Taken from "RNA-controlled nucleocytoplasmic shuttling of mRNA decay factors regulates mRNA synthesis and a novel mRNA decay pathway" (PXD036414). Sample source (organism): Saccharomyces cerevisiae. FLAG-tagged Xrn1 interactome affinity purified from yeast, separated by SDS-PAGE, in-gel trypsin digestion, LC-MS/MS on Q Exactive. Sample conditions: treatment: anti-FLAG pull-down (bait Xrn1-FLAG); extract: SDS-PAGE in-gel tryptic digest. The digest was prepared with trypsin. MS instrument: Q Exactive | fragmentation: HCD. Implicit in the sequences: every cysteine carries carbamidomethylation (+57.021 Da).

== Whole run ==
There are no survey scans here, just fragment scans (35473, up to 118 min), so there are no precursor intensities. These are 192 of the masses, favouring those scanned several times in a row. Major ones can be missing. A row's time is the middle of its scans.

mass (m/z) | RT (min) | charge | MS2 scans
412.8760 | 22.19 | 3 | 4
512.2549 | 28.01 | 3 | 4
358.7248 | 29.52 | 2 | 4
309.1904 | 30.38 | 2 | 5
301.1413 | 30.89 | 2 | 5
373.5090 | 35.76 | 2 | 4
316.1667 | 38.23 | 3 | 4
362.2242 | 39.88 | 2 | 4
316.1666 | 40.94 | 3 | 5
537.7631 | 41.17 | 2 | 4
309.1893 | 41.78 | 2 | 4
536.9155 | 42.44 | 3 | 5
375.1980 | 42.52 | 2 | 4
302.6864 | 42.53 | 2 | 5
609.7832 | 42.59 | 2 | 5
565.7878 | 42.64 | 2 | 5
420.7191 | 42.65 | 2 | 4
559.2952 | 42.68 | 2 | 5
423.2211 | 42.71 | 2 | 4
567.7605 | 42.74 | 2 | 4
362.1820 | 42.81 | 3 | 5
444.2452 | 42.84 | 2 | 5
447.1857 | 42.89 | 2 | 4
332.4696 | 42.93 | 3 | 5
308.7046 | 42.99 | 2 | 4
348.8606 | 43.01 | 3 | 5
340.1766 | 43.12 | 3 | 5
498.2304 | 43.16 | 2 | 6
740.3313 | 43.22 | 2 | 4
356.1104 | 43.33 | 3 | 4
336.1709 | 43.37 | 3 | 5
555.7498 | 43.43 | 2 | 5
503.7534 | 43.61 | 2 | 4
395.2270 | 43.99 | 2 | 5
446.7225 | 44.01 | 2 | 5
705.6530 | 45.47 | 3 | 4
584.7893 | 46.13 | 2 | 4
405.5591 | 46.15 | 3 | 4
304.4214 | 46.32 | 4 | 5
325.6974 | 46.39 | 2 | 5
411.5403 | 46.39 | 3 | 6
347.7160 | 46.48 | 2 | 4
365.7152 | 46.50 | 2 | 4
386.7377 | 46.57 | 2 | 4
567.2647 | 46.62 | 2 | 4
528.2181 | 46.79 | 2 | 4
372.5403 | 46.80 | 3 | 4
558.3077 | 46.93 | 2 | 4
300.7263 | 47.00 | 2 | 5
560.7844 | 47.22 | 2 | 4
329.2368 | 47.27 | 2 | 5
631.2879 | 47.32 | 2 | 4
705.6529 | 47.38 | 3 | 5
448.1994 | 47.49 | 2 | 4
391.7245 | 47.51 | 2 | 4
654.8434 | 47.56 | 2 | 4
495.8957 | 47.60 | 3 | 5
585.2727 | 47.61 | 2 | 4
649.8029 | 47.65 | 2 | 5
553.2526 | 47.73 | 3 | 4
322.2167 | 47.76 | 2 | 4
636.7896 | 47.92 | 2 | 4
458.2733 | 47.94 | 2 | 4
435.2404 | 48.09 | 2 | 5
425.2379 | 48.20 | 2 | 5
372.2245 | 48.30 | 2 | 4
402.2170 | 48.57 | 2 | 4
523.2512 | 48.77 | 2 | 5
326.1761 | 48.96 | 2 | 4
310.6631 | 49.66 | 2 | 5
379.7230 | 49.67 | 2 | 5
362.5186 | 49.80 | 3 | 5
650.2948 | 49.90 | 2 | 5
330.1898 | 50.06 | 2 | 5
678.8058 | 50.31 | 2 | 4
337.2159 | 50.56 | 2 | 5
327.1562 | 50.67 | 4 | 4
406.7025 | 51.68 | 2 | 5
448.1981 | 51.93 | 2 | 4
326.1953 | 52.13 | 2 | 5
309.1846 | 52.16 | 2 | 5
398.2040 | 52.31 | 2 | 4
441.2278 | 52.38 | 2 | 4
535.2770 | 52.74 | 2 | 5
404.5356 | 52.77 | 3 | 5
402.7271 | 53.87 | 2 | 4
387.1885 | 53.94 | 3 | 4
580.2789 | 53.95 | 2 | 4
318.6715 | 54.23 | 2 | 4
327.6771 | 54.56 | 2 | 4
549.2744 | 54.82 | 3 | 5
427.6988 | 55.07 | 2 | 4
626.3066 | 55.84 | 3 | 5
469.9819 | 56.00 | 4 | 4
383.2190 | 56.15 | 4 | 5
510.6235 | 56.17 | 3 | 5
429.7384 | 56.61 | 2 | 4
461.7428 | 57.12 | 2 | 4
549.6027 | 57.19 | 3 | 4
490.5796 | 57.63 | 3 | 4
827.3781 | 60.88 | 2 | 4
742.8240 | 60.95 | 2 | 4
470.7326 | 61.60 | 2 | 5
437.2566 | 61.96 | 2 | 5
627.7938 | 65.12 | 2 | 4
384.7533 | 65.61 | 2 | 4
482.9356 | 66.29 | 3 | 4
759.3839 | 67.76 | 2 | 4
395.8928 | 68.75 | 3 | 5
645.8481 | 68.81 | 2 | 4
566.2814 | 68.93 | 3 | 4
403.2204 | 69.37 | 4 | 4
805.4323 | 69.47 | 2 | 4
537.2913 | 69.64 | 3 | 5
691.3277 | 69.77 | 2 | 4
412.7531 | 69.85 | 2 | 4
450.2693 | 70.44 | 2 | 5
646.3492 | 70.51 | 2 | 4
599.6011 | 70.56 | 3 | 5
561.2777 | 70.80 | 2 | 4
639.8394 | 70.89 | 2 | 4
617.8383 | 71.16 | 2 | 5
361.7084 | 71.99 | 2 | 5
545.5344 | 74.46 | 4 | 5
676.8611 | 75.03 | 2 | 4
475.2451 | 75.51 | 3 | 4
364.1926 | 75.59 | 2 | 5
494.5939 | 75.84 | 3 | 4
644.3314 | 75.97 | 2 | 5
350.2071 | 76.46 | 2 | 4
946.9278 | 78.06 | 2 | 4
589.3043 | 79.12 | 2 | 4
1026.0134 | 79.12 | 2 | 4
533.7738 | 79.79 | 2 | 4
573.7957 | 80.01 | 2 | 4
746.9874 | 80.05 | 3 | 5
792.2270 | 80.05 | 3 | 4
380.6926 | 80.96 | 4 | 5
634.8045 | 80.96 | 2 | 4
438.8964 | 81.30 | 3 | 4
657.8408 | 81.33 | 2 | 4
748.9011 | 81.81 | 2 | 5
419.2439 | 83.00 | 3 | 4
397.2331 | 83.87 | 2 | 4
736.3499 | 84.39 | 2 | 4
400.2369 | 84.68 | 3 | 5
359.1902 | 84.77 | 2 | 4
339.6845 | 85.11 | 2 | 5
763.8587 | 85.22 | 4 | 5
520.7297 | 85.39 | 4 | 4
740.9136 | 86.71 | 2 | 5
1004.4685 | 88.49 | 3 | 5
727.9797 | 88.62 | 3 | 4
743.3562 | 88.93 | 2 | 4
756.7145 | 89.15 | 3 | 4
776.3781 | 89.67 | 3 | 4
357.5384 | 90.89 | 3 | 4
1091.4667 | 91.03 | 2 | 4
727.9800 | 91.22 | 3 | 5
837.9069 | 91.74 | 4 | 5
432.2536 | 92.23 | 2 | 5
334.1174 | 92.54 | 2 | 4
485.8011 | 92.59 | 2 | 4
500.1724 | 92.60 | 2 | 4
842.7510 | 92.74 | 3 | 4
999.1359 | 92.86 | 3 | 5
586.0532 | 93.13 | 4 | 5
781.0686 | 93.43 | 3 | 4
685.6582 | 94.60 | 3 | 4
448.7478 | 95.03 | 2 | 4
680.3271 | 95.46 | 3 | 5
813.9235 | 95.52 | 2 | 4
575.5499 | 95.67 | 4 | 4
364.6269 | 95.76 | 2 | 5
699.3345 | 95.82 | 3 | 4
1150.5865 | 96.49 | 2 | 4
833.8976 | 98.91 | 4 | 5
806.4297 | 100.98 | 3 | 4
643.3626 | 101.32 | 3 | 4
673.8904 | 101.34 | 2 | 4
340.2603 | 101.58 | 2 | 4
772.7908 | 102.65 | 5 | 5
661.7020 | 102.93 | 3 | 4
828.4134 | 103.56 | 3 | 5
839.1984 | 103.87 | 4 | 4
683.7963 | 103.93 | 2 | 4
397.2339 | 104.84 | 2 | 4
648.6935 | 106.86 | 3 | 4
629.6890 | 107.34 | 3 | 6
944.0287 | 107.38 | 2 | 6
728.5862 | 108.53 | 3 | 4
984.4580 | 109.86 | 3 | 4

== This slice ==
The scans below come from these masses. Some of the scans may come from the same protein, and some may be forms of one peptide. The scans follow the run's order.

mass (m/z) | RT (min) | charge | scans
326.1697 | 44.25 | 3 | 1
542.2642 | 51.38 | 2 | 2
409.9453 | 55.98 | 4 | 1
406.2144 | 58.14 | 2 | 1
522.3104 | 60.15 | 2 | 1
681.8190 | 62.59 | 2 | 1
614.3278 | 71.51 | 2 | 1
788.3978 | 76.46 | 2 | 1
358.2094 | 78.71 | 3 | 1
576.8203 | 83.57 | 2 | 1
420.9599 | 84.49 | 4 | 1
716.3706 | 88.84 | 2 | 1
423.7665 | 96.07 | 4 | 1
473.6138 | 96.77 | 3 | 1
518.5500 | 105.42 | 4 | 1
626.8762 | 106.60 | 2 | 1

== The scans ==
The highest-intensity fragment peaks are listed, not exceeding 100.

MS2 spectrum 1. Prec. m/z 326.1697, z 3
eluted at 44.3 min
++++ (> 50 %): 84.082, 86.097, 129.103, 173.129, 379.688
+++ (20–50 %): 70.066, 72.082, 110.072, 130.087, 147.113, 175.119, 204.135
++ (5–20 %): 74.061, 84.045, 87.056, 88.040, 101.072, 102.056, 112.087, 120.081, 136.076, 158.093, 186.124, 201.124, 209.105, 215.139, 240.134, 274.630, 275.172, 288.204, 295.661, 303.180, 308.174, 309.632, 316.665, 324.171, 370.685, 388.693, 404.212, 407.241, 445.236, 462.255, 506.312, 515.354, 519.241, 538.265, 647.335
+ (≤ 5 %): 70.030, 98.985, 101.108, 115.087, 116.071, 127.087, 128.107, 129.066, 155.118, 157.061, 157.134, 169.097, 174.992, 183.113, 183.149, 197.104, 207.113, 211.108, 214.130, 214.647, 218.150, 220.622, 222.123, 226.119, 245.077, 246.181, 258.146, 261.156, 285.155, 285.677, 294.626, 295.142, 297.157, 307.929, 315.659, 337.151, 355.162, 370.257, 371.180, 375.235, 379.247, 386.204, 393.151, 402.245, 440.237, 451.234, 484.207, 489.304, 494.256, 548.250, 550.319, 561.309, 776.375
Fragment annotation: 74.061 y1++; 84.045 immonium E-H2O; 84.082 immonium K-NH3; 86.097 immonium L/I; 88.040 immonium D; 101.108 immonium K; 102.056 immonium E; 129.103 y1-H2O; 130.087 y1-NH3; 147.113 y1; 173.129 a2; 183.113 b2-H2O; 186.124 y2-H2O; 201.124 b2; 204.135 y2; 258.146 y3-NH3; 275.172 y3; 297.157 y8+++; 315.659 y6-NH3++; 324.171 y6++; 379.688 y7-H2O++; 386.204 y4-H2O; 388.693 y7++; 404.212 y4; 445.236 y8++; 519.241 y5; 647.335 y6; 776.375 y7
Sequence: SLEKDEAGK (99%)
Protein: Glutamine--tRNA ligase (GLN4, P13188)

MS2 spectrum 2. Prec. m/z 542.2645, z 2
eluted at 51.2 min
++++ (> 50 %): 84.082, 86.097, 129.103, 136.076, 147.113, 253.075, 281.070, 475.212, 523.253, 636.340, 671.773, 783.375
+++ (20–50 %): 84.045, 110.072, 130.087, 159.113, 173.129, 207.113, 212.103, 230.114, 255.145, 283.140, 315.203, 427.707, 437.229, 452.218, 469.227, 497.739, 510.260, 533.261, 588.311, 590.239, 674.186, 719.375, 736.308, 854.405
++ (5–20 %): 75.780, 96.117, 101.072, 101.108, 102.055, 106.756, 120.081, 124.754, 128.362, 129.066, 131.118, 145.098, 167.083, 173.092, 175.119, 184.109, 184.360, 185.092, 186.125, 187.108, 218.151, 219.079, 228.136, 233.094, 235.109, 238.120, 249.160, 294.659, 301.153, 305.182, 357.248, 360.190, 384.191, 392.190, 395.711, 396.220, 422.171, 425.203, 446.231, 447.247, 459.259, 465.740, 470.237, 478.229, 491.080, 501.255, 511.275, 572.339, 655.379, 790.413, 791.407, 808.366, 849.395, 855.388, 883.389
Fragment annotation: 84.082 immonium K-NH3; 86.097 immonium L/I; 101.072 a2; 101.108 immonium K; 129.066 b2; 129.103 y1-H2O; 130.087 y1-NH3; 147.113 y1; 212.103 b3-H2O; 218.151 y2; 230.114 b3; 283.140 b4-H2O; 301.153 b4; 305.182 y3; 360.190 y7-CH4SO++; 384.191 b5-CH4SO; 392.190 y7++; 395.711 y8-CH4SO++; 427.707 y8++; 446.231 y9-CH4SO++; 452.218 y4; 459.259 y5-CH4SO; 469.227 y9-H2O++; 478.229 y9++; 497.739 y10-H2O++; 510.260 p-CH4SO++; 523.253 y5; 533.261 p-H2O++; 572.339 y6-CH4SO; 636.340 y6; 719.375 y7-CH4SO; 783.375 y7; 790.413 y8-CH4SO; 854.405 y8
Sequence: AGTAM(+15.99)LAM(+15.99)SAK (99%)
Protein: Translation initiation factor eIF2B subunit delta (GCD2, P12754)

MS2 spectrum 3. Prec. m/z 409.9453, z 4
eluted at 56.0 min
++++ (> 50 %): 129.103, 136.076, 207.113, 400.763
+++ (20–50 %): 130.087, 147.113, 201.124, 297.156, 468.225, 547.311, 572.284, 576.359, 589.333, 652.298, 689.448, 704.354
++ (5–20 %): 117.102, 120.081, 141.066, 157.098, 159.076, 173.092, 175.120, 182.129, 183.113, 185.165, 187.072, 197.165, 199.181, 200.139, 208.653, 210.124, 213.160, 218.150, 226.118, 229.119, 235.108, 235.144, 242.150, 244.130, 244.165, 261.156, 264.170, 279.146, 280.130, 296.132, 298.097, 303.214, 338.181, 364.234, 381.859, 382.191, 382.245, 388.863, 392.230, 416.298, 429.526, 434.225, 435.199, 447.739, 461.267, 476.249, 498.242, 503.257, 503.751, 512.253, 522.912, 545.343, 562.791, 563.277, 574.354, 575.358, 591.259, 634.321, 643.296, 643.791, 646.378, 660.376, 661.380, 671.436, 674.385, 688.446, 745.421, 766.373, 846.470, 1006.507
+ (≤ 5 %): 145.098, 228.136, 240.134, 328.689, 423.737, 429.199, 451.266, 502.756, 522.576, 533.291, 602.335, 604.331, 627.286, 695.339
Fragment annotation: 136.076 immonium Y; 175.120 y1; 200.139 y3-NH3++; 207.113 a2; 208.653 y3++; 235.108 b2; 264.170 y4-H2O++; 303.214 y2; 328.689 y5-H2O++; 381.859 y9+++; 382.191 y9+++ 13C; 416.298 y3; 423.737 y7++; 435.199 y10+++; 468.225 y11+++; 503.751 y8++; 522.576 y12+++; 522.912 y12+++ 13C; 545.343 y4; 563.277 y9-H2O++; 572.284 y9++; 643.296 y10-H2O++; 643.791 y10-NH3++; 652.298 y10++; 674.385 y5; 745.421 y6; 846.470 y7; 1006.507 y8
Sequence: AYVCHCTAEEIKR (99%)
Protein: Glutamine--tRNA ligase (GLN4, P13188)

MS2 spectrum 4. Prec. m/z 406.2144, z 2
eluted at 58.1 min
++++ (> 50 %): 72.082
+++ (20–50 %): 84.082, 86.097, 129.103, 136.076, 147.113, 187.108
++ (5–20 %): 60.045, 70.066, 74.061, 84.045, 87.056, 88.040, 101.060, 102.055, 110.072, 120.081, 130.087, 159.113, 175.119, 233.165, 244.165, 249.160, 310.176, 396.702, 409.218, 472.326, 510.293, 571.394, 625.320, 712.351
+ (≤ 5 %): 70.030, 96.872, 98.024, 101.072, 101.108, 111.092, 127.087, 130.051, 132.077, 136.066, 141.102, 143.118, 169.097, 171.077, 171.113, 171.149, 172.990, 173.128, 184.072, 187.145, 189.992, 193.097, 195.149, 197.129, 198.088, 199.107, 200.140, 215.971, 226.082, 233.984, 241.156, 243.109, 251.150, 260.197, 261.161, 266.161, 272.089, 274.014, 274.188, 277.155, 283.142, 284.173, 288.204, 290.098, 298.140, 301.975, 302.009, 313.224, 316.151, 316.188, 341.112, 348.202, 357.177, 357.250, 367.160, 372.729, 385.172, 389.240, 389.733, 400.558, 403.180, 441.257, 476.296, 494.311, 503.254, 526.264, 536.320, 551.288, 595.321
Fragment annotation: 60.045 immonium S; 72.082 immonium V; 84.082 immonium K-NH3; 86.097 immonium L/I; 88.040 immonium D; 101.108 immonium K; 129.103 y1-H2O; 130.087 y1-NH3; 136.076 immonium Y; 147.113 y1; 159.113 a2; 169.097 b2-H2O; 187.108 b2; 249.160 int(LY-CO); 272.089 int(SDS-H2O); 277.155 int(LY); 290.098 int(SDS); 298.140 int(DSL-H2O); 310.176 y2; 316.151 int(DSL); 403.180 int(SDSL); 510.293 y4; 625.320 y5; 712.351 y6
Sequence: VSDSLYK (98%)
Protein: Glutamine--tRNA ligase (GLN4, P13188)

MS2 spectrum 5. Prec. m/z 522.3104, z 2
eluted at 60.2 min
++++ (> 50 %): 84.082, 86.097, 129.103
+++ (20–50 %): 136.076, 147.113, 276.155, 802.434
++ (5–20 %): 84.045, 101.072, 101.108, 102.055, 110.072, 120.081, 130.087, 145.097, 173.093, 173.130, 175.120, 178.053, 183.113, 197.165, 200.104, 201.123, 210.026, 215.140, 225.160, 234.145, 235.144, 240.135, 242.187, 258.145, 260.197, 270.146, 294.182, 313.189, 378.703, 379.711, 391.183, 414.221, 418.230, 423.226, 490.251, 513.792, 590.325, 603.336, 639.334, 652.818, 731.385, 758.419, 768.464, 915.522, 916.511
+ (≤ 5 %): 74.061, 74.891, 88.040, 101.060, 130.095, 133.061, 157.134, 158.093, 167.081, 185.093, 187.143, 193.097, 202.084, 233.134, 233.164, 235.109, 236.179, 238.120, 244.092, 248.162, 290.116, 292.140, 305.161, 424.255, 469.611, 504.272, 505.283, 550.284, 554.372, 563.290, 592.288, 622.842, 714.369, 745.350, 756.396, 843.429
Fragment annotation: 84.045 immonium E-H2O; 84.082 immonium K-NH3; 86.097 immonium L/I; 88.040 immonium D; 101.072 immonium Q; 101.108 a1; 102.055 immonium E; 129.103 y1-H2O; 130.087 y1-NH3; 147.113 y1; 225.160 b2-NH3; 242.187 b2; 258.145 y2-H2O; 276.155 y2; 313.189 int(IAQ); 391.183 y3; 424.255 b4-NH3; 490.251 y4; 513.792 p-NH3++; 554.372 b5; 603.336 y5; 714.369 y6-NH3; 768.464 b7; 802.434 y7; 915.522 y8
Sequence: KIAQLVDEK (99%)
Protein: Glutamine--tRNA ligase (GLN4, P13188)

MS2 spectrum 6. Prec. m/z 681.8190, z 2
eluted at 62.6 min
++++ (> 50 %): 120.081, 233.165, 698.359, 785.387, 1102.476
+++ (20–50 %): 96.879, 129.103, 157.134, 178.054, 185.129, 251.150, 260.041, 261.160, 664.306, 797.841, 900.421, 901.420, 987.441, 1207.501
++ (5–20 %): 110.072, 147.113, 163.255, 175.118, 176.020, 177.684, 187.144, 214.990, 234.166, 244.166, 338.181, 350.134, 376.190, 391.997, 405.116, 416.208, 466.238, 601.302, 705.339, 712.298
Fragment annotation: 120.081 immonium F; 175.118 y1; 233.165 a2; 261.160 b2; 376.190 b3; 601.302 y5; 698.359 y6; 785.387 y7; 900.421 y8; 987.441 b9; 1102.476 y10
Sequence: FLDSDSPPQNSR (99%)
Protein: Lysine biosynthesis regulatory protein LYS14 (LYS14, P40971)

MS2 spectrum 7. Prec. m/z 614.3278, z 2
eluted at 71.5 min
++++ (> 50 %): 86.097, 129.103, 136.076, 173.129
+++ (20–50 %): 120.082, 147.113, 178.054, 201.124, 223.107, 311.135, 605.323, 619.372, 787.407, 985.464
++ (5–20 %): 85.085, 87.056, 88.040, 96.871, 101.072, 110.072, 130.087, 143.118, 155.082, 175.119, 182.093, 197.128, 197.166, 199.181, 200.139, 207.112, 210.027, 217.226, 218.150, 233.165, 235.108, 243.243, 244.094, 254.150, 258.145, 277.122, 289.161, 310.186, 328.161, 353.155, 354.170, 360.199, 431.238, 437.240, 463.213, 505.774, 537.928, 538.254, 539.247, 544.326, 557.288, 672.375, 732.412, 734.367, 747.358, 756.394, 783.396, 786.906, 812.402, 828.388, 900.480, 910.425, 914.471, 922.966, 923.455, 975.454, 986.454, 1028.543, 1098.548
Fragment annotation: 86.097 immonium L/I; 88.040 immonium D; 101.072 a1; 175.119 y1; 182.093 b2-H2O; 289.161 y3; 311.135 b3-NH3; 328.161 b3; 360.199 y4; 431.238 y5; 505.774 y10-H2O++; 538.254 b5-H2O; 539.247 b5-NH3; 544.326 y6; 605.323 p-H2O++; 672.375 y7; 787.407 y8; 900.480 y9; 1028.543 y10
Sequence: QAQLDQLAAGGR (99%)
Protein: DNA topoisomerase 3 (TOP3, P13099)
Probable co-eluting peptide: KINDFEYVAK (2+, m/z 613.83): 147.113 y1; 218.150 y2; 756.394 y6; 910.425 b7; 985.464 y8; 1098.548 y9

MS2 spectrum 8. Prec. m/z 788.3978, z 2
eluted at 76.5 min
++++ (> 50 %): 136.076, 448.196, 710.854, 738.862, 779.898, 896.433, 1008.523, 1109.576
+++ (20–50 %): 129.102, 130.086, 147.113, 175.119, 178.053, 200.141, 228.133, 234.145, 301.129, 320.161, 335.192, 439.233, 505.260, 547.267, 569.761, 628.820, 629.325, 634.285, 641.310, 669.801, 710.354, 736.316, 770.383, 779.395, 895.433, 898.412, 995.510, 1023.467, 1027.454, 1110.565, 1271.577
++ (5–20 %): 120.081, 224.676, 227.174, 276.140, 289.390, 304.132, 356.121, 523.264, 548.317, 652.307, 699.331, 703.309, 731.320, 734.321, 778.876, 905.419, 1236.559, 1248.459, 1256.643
Fragment annotation: 120.081 immonium F; 129.102 a2; 130.086 y1-NH3; 136.076 immonium Y; 147.113 y1; 234.145 y2; 320.161 b3; 335.192 y3; 505.260 y5-H2O; 628.820 y11++; 629.325 y11++ 13C; 652.307 y6; 710.354 y12++; 710.854 y12++ 13C; 738.862 y13++; 779.395 p-H2O++; 779.898 p-H2O++ 13C; 895.433 y8; 1008.523 y9; 1109.576 y10; 1256.643 y11
Sequence: VGYFTLDKESTTSK (99%)
Protein: Glutamine--tRNA ligase (GLN4, P13188)

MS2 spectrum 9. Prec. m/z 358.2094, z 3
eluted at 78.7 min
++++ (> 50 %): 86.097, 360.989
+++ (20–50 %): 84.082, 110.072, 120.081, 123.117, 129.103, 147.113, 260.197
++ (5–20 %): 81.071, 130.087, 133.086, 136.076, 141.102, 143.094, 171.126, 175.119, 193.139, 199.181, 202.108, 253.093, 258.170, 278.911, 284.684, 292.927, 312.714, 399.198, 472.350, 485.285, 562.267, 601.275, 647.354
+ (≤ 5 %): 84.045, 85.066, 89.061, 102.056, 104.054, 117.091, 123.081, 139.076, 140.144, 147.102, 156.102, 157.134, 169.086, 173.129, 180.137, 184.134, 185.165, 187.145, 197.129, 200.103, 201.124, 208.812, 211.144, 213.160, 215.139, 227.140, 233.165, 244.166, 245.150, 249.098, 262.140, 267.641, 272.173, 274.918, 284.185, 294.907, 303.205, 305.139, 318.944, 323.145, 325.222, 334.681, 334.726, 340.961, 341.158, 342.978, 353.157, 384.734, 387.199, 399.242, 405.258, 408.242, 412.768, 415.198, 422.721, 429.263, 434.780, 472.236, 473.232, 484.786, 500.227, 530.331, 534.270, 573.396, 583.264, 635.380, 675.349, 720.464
Fragment annotation: 84.045 immonium Q-NH3; 84.082 immonium K-NH3; 86.097 immonium L/I; 110.072 immonium H; 120.081 immonium F; 129.103 y1-H2O; 130.087 y1-NH3; 147.113 y1; 180.137 y3++; 260.197 y2; 353.157 b3; 429.263 y7++; 472.350 y4; 484.786 y8-NH3++; 500.227 b4; 573.396 y5; 583.264 b5-H2O; 601.275 b5; 720.464 y6
Sequence: SQHFTIVLK (99%)
Protein: Meiotic sister-chromatid recombination protein 6, mitochondrial (MSC6, Q08818)

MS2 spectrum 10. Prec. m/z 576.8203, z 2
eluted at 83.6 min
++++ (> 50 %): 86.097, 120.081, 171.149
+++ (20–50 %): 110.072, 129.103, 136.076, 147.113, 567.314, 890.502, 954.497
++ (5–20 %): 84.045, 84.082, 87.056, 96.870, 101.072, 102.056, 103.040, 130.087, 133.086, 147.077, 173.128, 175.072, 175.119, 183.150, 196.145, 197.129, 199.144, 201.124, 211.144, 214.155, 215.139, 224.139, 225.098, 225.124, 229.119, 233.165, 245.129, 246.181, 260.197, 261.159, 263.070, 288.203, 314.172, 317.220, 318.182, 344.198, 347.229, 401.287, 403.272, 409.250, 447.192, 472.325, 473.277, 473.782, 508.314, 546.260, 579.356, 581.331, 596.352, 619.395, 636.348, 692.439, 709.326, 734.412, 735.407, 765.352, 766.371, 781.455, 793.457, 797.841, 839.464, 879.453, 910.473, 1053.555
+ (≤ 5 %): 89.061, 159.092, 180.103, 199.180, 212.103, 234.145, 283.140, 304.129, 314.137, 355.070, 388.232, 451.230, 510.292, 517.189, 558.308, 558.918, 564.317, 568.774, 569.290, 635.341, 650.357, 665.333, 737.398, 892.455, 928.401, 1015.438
Fragment annotation: 84.082 immonium K-NH3; 86.097 immonium L/I; 129.103 y1-H2O; 130.087 y1-NH3; 136.076 immonium Y; 147.113 y1; 171.149 a2; 199.144 b2; 246.181 y2; 314.172 b3; 409.250 y3; 447.192 int(DM(+15.99)LA); 508.314 y4; 510.292 b5-CH4SO; 579.356 y5; 581.331 b6-CH4SO; 692.439 y6; 839.464 y7; 890.502 y8-CH4SO; 954.497 y8; 1053.555 y9
Sequence: VVDM(+15.99)LAVYVK (99%)
Protein: rDNA transcriptional regulator POL5 (POL5, P39985)

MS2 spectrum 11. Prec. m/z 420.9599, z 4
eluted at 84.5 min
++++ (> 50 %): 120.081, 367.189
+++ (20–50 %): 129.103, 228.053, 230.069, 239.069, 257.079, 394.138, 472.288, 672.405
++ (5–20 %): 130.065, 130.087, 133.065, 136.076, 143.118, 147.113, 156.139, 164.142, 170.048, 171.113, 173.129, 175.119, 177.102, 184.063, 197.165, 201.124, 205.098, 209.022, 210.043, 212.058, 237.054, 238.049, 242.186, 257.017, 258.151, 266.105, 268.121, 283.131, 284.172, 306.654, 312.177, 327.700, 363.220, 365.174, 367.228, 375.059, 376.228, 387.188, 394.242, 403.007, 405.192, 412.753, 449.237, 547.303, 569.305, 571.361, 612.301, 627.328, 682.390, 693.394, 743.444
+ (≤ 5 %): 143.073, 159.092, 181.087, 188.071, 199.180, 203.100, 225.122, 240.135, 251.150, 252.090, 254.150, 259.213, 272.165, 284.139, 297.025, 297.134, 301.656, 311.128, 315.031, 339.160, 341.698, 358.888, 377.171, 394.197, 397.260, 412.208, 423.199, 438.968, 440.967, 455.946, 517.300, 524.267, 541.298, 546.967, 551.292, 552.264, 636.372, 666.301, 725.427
Fragment annotation: 120.081 immonium F; 129.103 y1-H2O; 130.087 y1-NH3; 147.113 y1; 203.100 b3++; 268.121 b4-NH3++; 284.172 y2; 341.698 y6++; 397.260 y3; 405.192 b3; 524.267 a4; 551.292 y5-H2O; 552.264 b4; 569.305 y5; 666.301 b5; 682.390 y6
Sequence: RTM(+15.99)FNEGFLGDLHK (99%)
Protein: Glutamine--tRNA ligase (GLN4, P13188)

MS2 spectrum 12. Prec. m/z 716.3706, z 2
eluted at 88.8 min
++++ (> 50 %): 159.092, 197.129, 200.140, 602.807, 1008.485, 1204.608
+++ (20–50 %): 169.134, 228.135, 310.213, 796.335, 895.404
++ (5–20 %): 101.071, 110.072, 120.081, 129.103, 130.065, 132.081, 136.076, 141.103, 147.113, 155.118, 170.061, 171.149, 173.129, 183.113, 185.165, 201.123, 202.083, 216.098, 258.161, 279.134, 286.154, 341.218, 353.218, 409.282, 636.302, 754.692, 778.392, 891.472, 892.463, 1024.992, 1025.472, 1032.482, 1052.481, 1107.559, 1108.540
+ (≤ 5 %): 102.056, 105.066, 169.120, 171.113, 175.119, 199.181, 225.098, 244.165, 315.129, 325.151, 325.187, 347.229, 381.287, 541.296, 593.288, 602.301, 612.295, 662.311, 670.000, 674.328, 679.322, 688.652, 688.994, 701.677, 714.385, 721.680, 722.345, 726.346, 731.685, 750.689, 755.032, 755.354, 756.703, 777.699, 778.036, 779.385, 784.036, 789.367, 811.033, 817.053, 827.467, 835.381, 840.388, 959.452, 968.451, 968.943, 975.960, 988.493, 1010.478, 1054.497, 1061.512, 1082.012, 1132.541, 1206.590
Fragment annotation: 102.056 immonium E; 129.103 y1-H2O; 147.113 y1; 169.134 int(PV-CO); 173.129 int(SL-CO); 183.113 int(SL-H2O); 197.129 int(PV); 200.140 a2; 201.123 int(SL); 228.135 b2; 310.213 int(IPV); 325.187 b3; 347.229 y3; 409.282 int(PVLV); 602.807 y10++; 636.302 y5; 796.335 y6; 895.404 y7; 1008.485 y8; 1107.559 y9; 1204.608 y10
Sequence: NIPVLVCCESLK (99%)
Protein: Translation initiation factor eIF2B subunit delta (GCD2, P12754)

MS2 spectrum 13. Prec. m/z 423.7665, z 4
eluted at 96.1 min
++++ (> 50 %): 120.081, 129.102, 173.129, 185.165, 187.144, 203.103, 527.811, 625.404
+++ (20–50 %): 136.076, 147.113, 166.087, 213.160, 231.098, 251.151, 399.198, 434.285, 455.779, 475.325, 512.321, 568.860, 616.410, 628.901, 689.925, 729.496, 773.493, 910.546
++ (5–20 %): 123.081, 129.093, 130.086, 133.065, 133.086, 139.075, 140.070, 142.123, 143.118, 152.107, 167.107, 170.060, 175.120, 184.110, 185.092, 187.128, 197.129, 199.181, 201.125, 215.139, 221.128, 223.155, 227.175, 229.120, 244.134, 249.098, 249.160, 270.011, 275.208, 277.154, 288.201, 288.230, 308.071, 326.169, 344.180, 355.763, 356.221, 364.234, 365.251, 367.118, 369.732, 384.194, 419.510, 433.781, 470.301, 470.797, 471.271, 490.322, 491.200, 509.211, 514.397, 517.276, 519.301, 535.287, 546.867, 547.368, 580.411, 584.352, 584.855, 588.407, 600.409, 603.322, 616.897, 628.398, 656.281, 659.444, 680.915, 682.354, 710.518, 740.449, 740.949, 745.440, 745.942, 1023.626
Fragment annotation: 129.102 y1-H2O; 130.086 y1-NH3; 147.113 y1; 185.165 a2; 213.160 b2; 275.208 y2; 326.169 int(LTE-H2O); 344.180 int(LTE); 356.221 int(ELL); 364.234 int(LLH); 419.510 p-NH3++++; 455.779 y8++; 475.325 y4; 512.321 y9++; 568.860 y10++; 588.407 y5; 616.897 y11-NH3++; 625.404 y11++; 659.444 y6; 680.915 y12-H2O++; 689.925 y12++; 740.449 y13++; 740.949 y13++ 13C; 773.493 y7; 910.546 y8; 1023.626 y9
Sequence: VLTELLLHNAISLKK (99%)
Protein: Translation initiation factor eIF2B subunit delta (GCD2, P12754)

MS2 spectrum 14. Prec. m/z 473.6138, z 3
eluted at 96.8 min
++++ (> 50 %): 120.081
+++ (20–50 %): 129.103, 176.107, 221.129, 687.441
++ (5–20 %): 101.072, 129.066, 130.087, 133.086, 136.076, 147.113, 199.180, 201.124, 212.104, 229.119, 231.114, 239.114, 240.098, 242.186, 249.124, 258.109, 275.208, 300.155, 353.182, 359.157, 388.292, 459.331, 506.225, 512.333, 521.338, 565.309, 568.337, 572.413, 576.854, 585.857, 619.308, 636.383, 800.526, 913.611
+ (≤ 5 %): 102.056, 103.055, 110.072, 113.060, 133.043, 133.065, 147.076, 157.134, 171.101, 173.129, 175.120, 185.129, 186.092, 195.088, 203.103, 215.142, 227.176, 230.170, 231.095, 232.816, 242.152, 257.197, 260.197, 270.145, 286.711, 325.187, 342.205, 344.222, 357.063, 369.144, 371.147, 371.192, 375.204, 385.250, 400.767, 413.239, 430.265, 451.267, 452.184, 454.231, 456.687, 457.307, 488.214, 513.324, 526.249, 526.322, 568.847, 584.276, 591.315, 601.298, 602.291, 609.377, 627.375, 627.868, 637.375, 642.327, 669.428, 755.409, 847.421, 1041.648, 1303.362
Fragment annotation: 101.072 immonium Q; 102.056 immonium E; 120.081 immonium F; 129.103 y1-H2O; 130.087 y1-NH3; 147.113 y1; 157.134 int(LA-CO); 185.129 int(LA); 199.180 int(LI-CO); 201.124 int(ID-CO); 203.103 int(TE-CO); 221.129 a2; 227.176 int(LI); 229.119 int(ID); 230.170 y4++; 231.095 int(TE); 231.114 b2-H2O; 240.098 int(EQ-H2O); 242.152 int(QL); 242.186 int(LK); 249.124 b2; 257.197 y2-H2O; 258.109 int(EQ); 275.208 y2; 286.711 y5++; 300.155 int(DLA); 342.205 int(LID); 344.222 y6++; 353.182 int(EQL-H2O); 359.157 int(TEQ); 371.192 int(EQL); 388.292 y3; 400.767 y7++; 413.239 int(IDLA); 457.307 y8++; 459.331 y4; 488.214 b4-H2O; 506.225 b4; 512.333 y9-H2O++; 521.338 y9++; 572.413 y5; 576.854 y10-H2O++; 585.857 y10++; 591.315 a5; 601.298 b5-H2O; 619.308 b5; 627.375 y11-H2O++; 636.383 y11++; 669.428 y6-H2O; 687.441 y6; 800.526 y7; 847.421 b7; 913.611 y8
Sequence: FTEQLIDLALKK (99%)
Protein: rDNA transcriptional regulator POL5 (POL5, P39985)

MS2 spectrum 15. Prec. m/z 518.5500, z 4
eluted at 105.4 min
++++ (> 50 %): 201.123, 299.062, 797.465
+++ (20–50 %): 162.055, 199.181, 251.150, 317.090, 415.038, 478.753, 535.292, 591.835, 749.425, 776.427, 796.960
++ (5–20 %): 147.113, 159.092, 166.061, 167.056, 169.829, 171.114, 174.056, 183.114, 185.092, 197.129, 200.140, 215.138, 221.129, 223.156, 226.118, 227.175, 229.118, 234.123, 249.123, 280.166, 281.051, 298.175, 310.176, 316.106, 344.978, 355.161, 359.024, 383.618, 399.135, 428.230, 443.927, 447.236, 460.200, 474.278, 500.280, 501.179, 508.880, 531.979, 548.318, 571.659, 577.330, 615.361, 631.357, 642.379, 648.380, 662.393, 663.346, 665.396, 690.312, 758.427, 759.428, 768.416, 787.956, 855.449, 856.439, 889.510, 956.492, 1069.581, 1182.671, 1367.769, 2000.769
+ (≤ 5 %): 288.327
Fragment annotation: 147.113 y1; 185.092 int(PS); 197.129 int(LT-H2O); 199.181 int(LI-CO); 201.123 a2; 215.138 int(LT); 223.156 int(IH-CO); 227.175 int(LI); 229.118 b2; 251.150 int(IH); 280.166 int(PSI-H2O); 298.175 int(PSI); 310.176 y2; 428.230 y7++; 447.236 y3; 478.753 y8++; 535.292 y9++; 577.330 y15+++; 591.835 y10++; 631.357 y5; 648.380 y11++; 663.346 b6; 758.427 b7-H2O; 768.416 y6; 776.427 b7; 787.956 y14-H2O++; 796.960 y14++; 797.465 y14++ 13C; 855.449 y7; 889.510 b8; 956.492 y8; 1069.581 y9; 1182.671 y10
Sequence: DLIHPSILLLTSHLAHYK (99%)
Protein: Translation initiation factor eIF2B subunit delta (GCD2, P12754)

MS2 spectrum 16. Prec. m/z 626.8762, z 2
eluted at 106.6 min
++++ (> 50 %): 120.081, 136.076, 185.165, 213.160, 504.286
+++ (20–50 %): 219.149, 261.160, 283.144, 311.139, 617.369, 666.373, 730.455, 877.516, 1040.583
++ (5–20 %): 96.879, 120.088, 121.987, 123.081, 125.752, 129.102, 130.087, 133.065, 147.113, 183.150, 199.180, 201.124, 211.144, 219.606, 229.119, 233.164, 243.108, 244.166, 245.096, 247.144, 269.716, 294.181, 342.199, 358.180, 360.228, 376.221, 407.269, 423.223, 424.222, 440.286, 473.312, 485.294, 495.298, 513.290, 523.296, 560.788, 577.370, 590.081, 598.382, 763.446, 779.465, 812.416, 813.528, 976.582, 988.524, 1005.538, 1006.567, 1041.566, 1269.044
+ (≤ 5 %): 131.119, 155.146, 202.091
Fragment annotation: 120.081 immonium F; 129.102 y1-H2O; 130.087 y1-NH3; 136.076 immonium Y; 147.113 y1; 183.150 int(IP-CO); 185.165 a2; 211.144 int(IP); 213.160 b2; 233.164 int(FI-CO); 245.096 int(PM(+15.99)); 261.160 int(FI); 283.144 int(YF-CO); 311.139 int(YF); 358.180 int(IPM(+15.99)); 376.221 b3; 424.222 int(YFI); 440.286 y4-CH4SO; 495.298 a4; 504.286 y4; 523.296 b4; 617.369 y5; 730.455 y6; 813.528 y7-CH4SO; 877.516 y7; 976.582 y8-CH4SO; 1040.583 y8
Sequence: LVYFIIPM(+15.99)LK (99%)
Protein: rDNA transcriptional regulator POL5 (POL5, P39985)

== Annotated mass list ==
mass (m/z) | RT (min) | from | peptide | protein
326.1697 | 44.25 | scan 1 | SLEKDEAGK | GLN4
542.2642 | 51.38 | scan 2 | AGTAM(+15.99)LAM(+15.99)SAK | GCD2
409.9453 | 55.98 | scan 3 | AYVCHCTAEEIKR | GLN4
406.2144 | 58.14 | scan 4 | VSDSLYK | GLN4
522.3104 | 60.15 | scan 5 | KIAQLVDEK | GLN4
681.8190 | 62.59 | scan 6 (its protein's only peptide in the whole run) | FLDSDSPPQNSR | LYS14 (rests on one peptide)
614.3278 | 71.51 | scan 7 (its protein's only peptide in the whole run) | QAQLDQLAAGGR | TOP3 (rests on one peptide)
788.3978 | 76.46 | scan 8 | VGYFTLDKESTTSK | GLN4
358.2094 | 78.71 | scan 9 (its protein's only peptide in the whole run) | SQHFTIVLK | MSC6 (rests on one peptide)
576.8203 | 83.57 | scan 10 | VVDM(+15.99)LAVYVK | POL5
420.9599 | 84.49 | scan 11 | RTM(+15.99)FNEGFLGDLHK | GLN4
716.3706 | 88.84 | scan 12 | NIPVLVCCESLK | GCD2
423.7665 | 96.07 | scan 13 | VLTELLLHNAISLKK | GCD2
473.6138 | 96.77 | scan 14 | FTEQLIDLALKK | POL5
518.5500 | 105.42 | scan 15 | DLIHPSILLLTSHLAHYK | GCD2
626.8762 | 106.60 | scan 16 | LVYFIIPM(+15.99)LK | POL5

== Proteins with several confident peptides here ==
- Scans 1, 3, 4, 5, 8 and 11: 6 peptides of Glutamine--tRNA ligase (GLN4, P13188). These scans cover residues 30-36, 216-229, 343-355, 500-508, 652-660 and 781-794 of its 809 residues.
- Scans 2, 12, 13 and 15: 4 peptides of Translation initiation factor eIF2B subunit delta (GCD2, P12754). These scans cover residues 268-285, 408-422, 487-497 and 500-511 of its 651 residues.
- Scans 10, 14 and 16: 3 peptides of rDNA transcriptional regulator POL5 (POL5, P39985). These scans cover residues 159-170, 851-860 and 884-893 of its 1022 residues.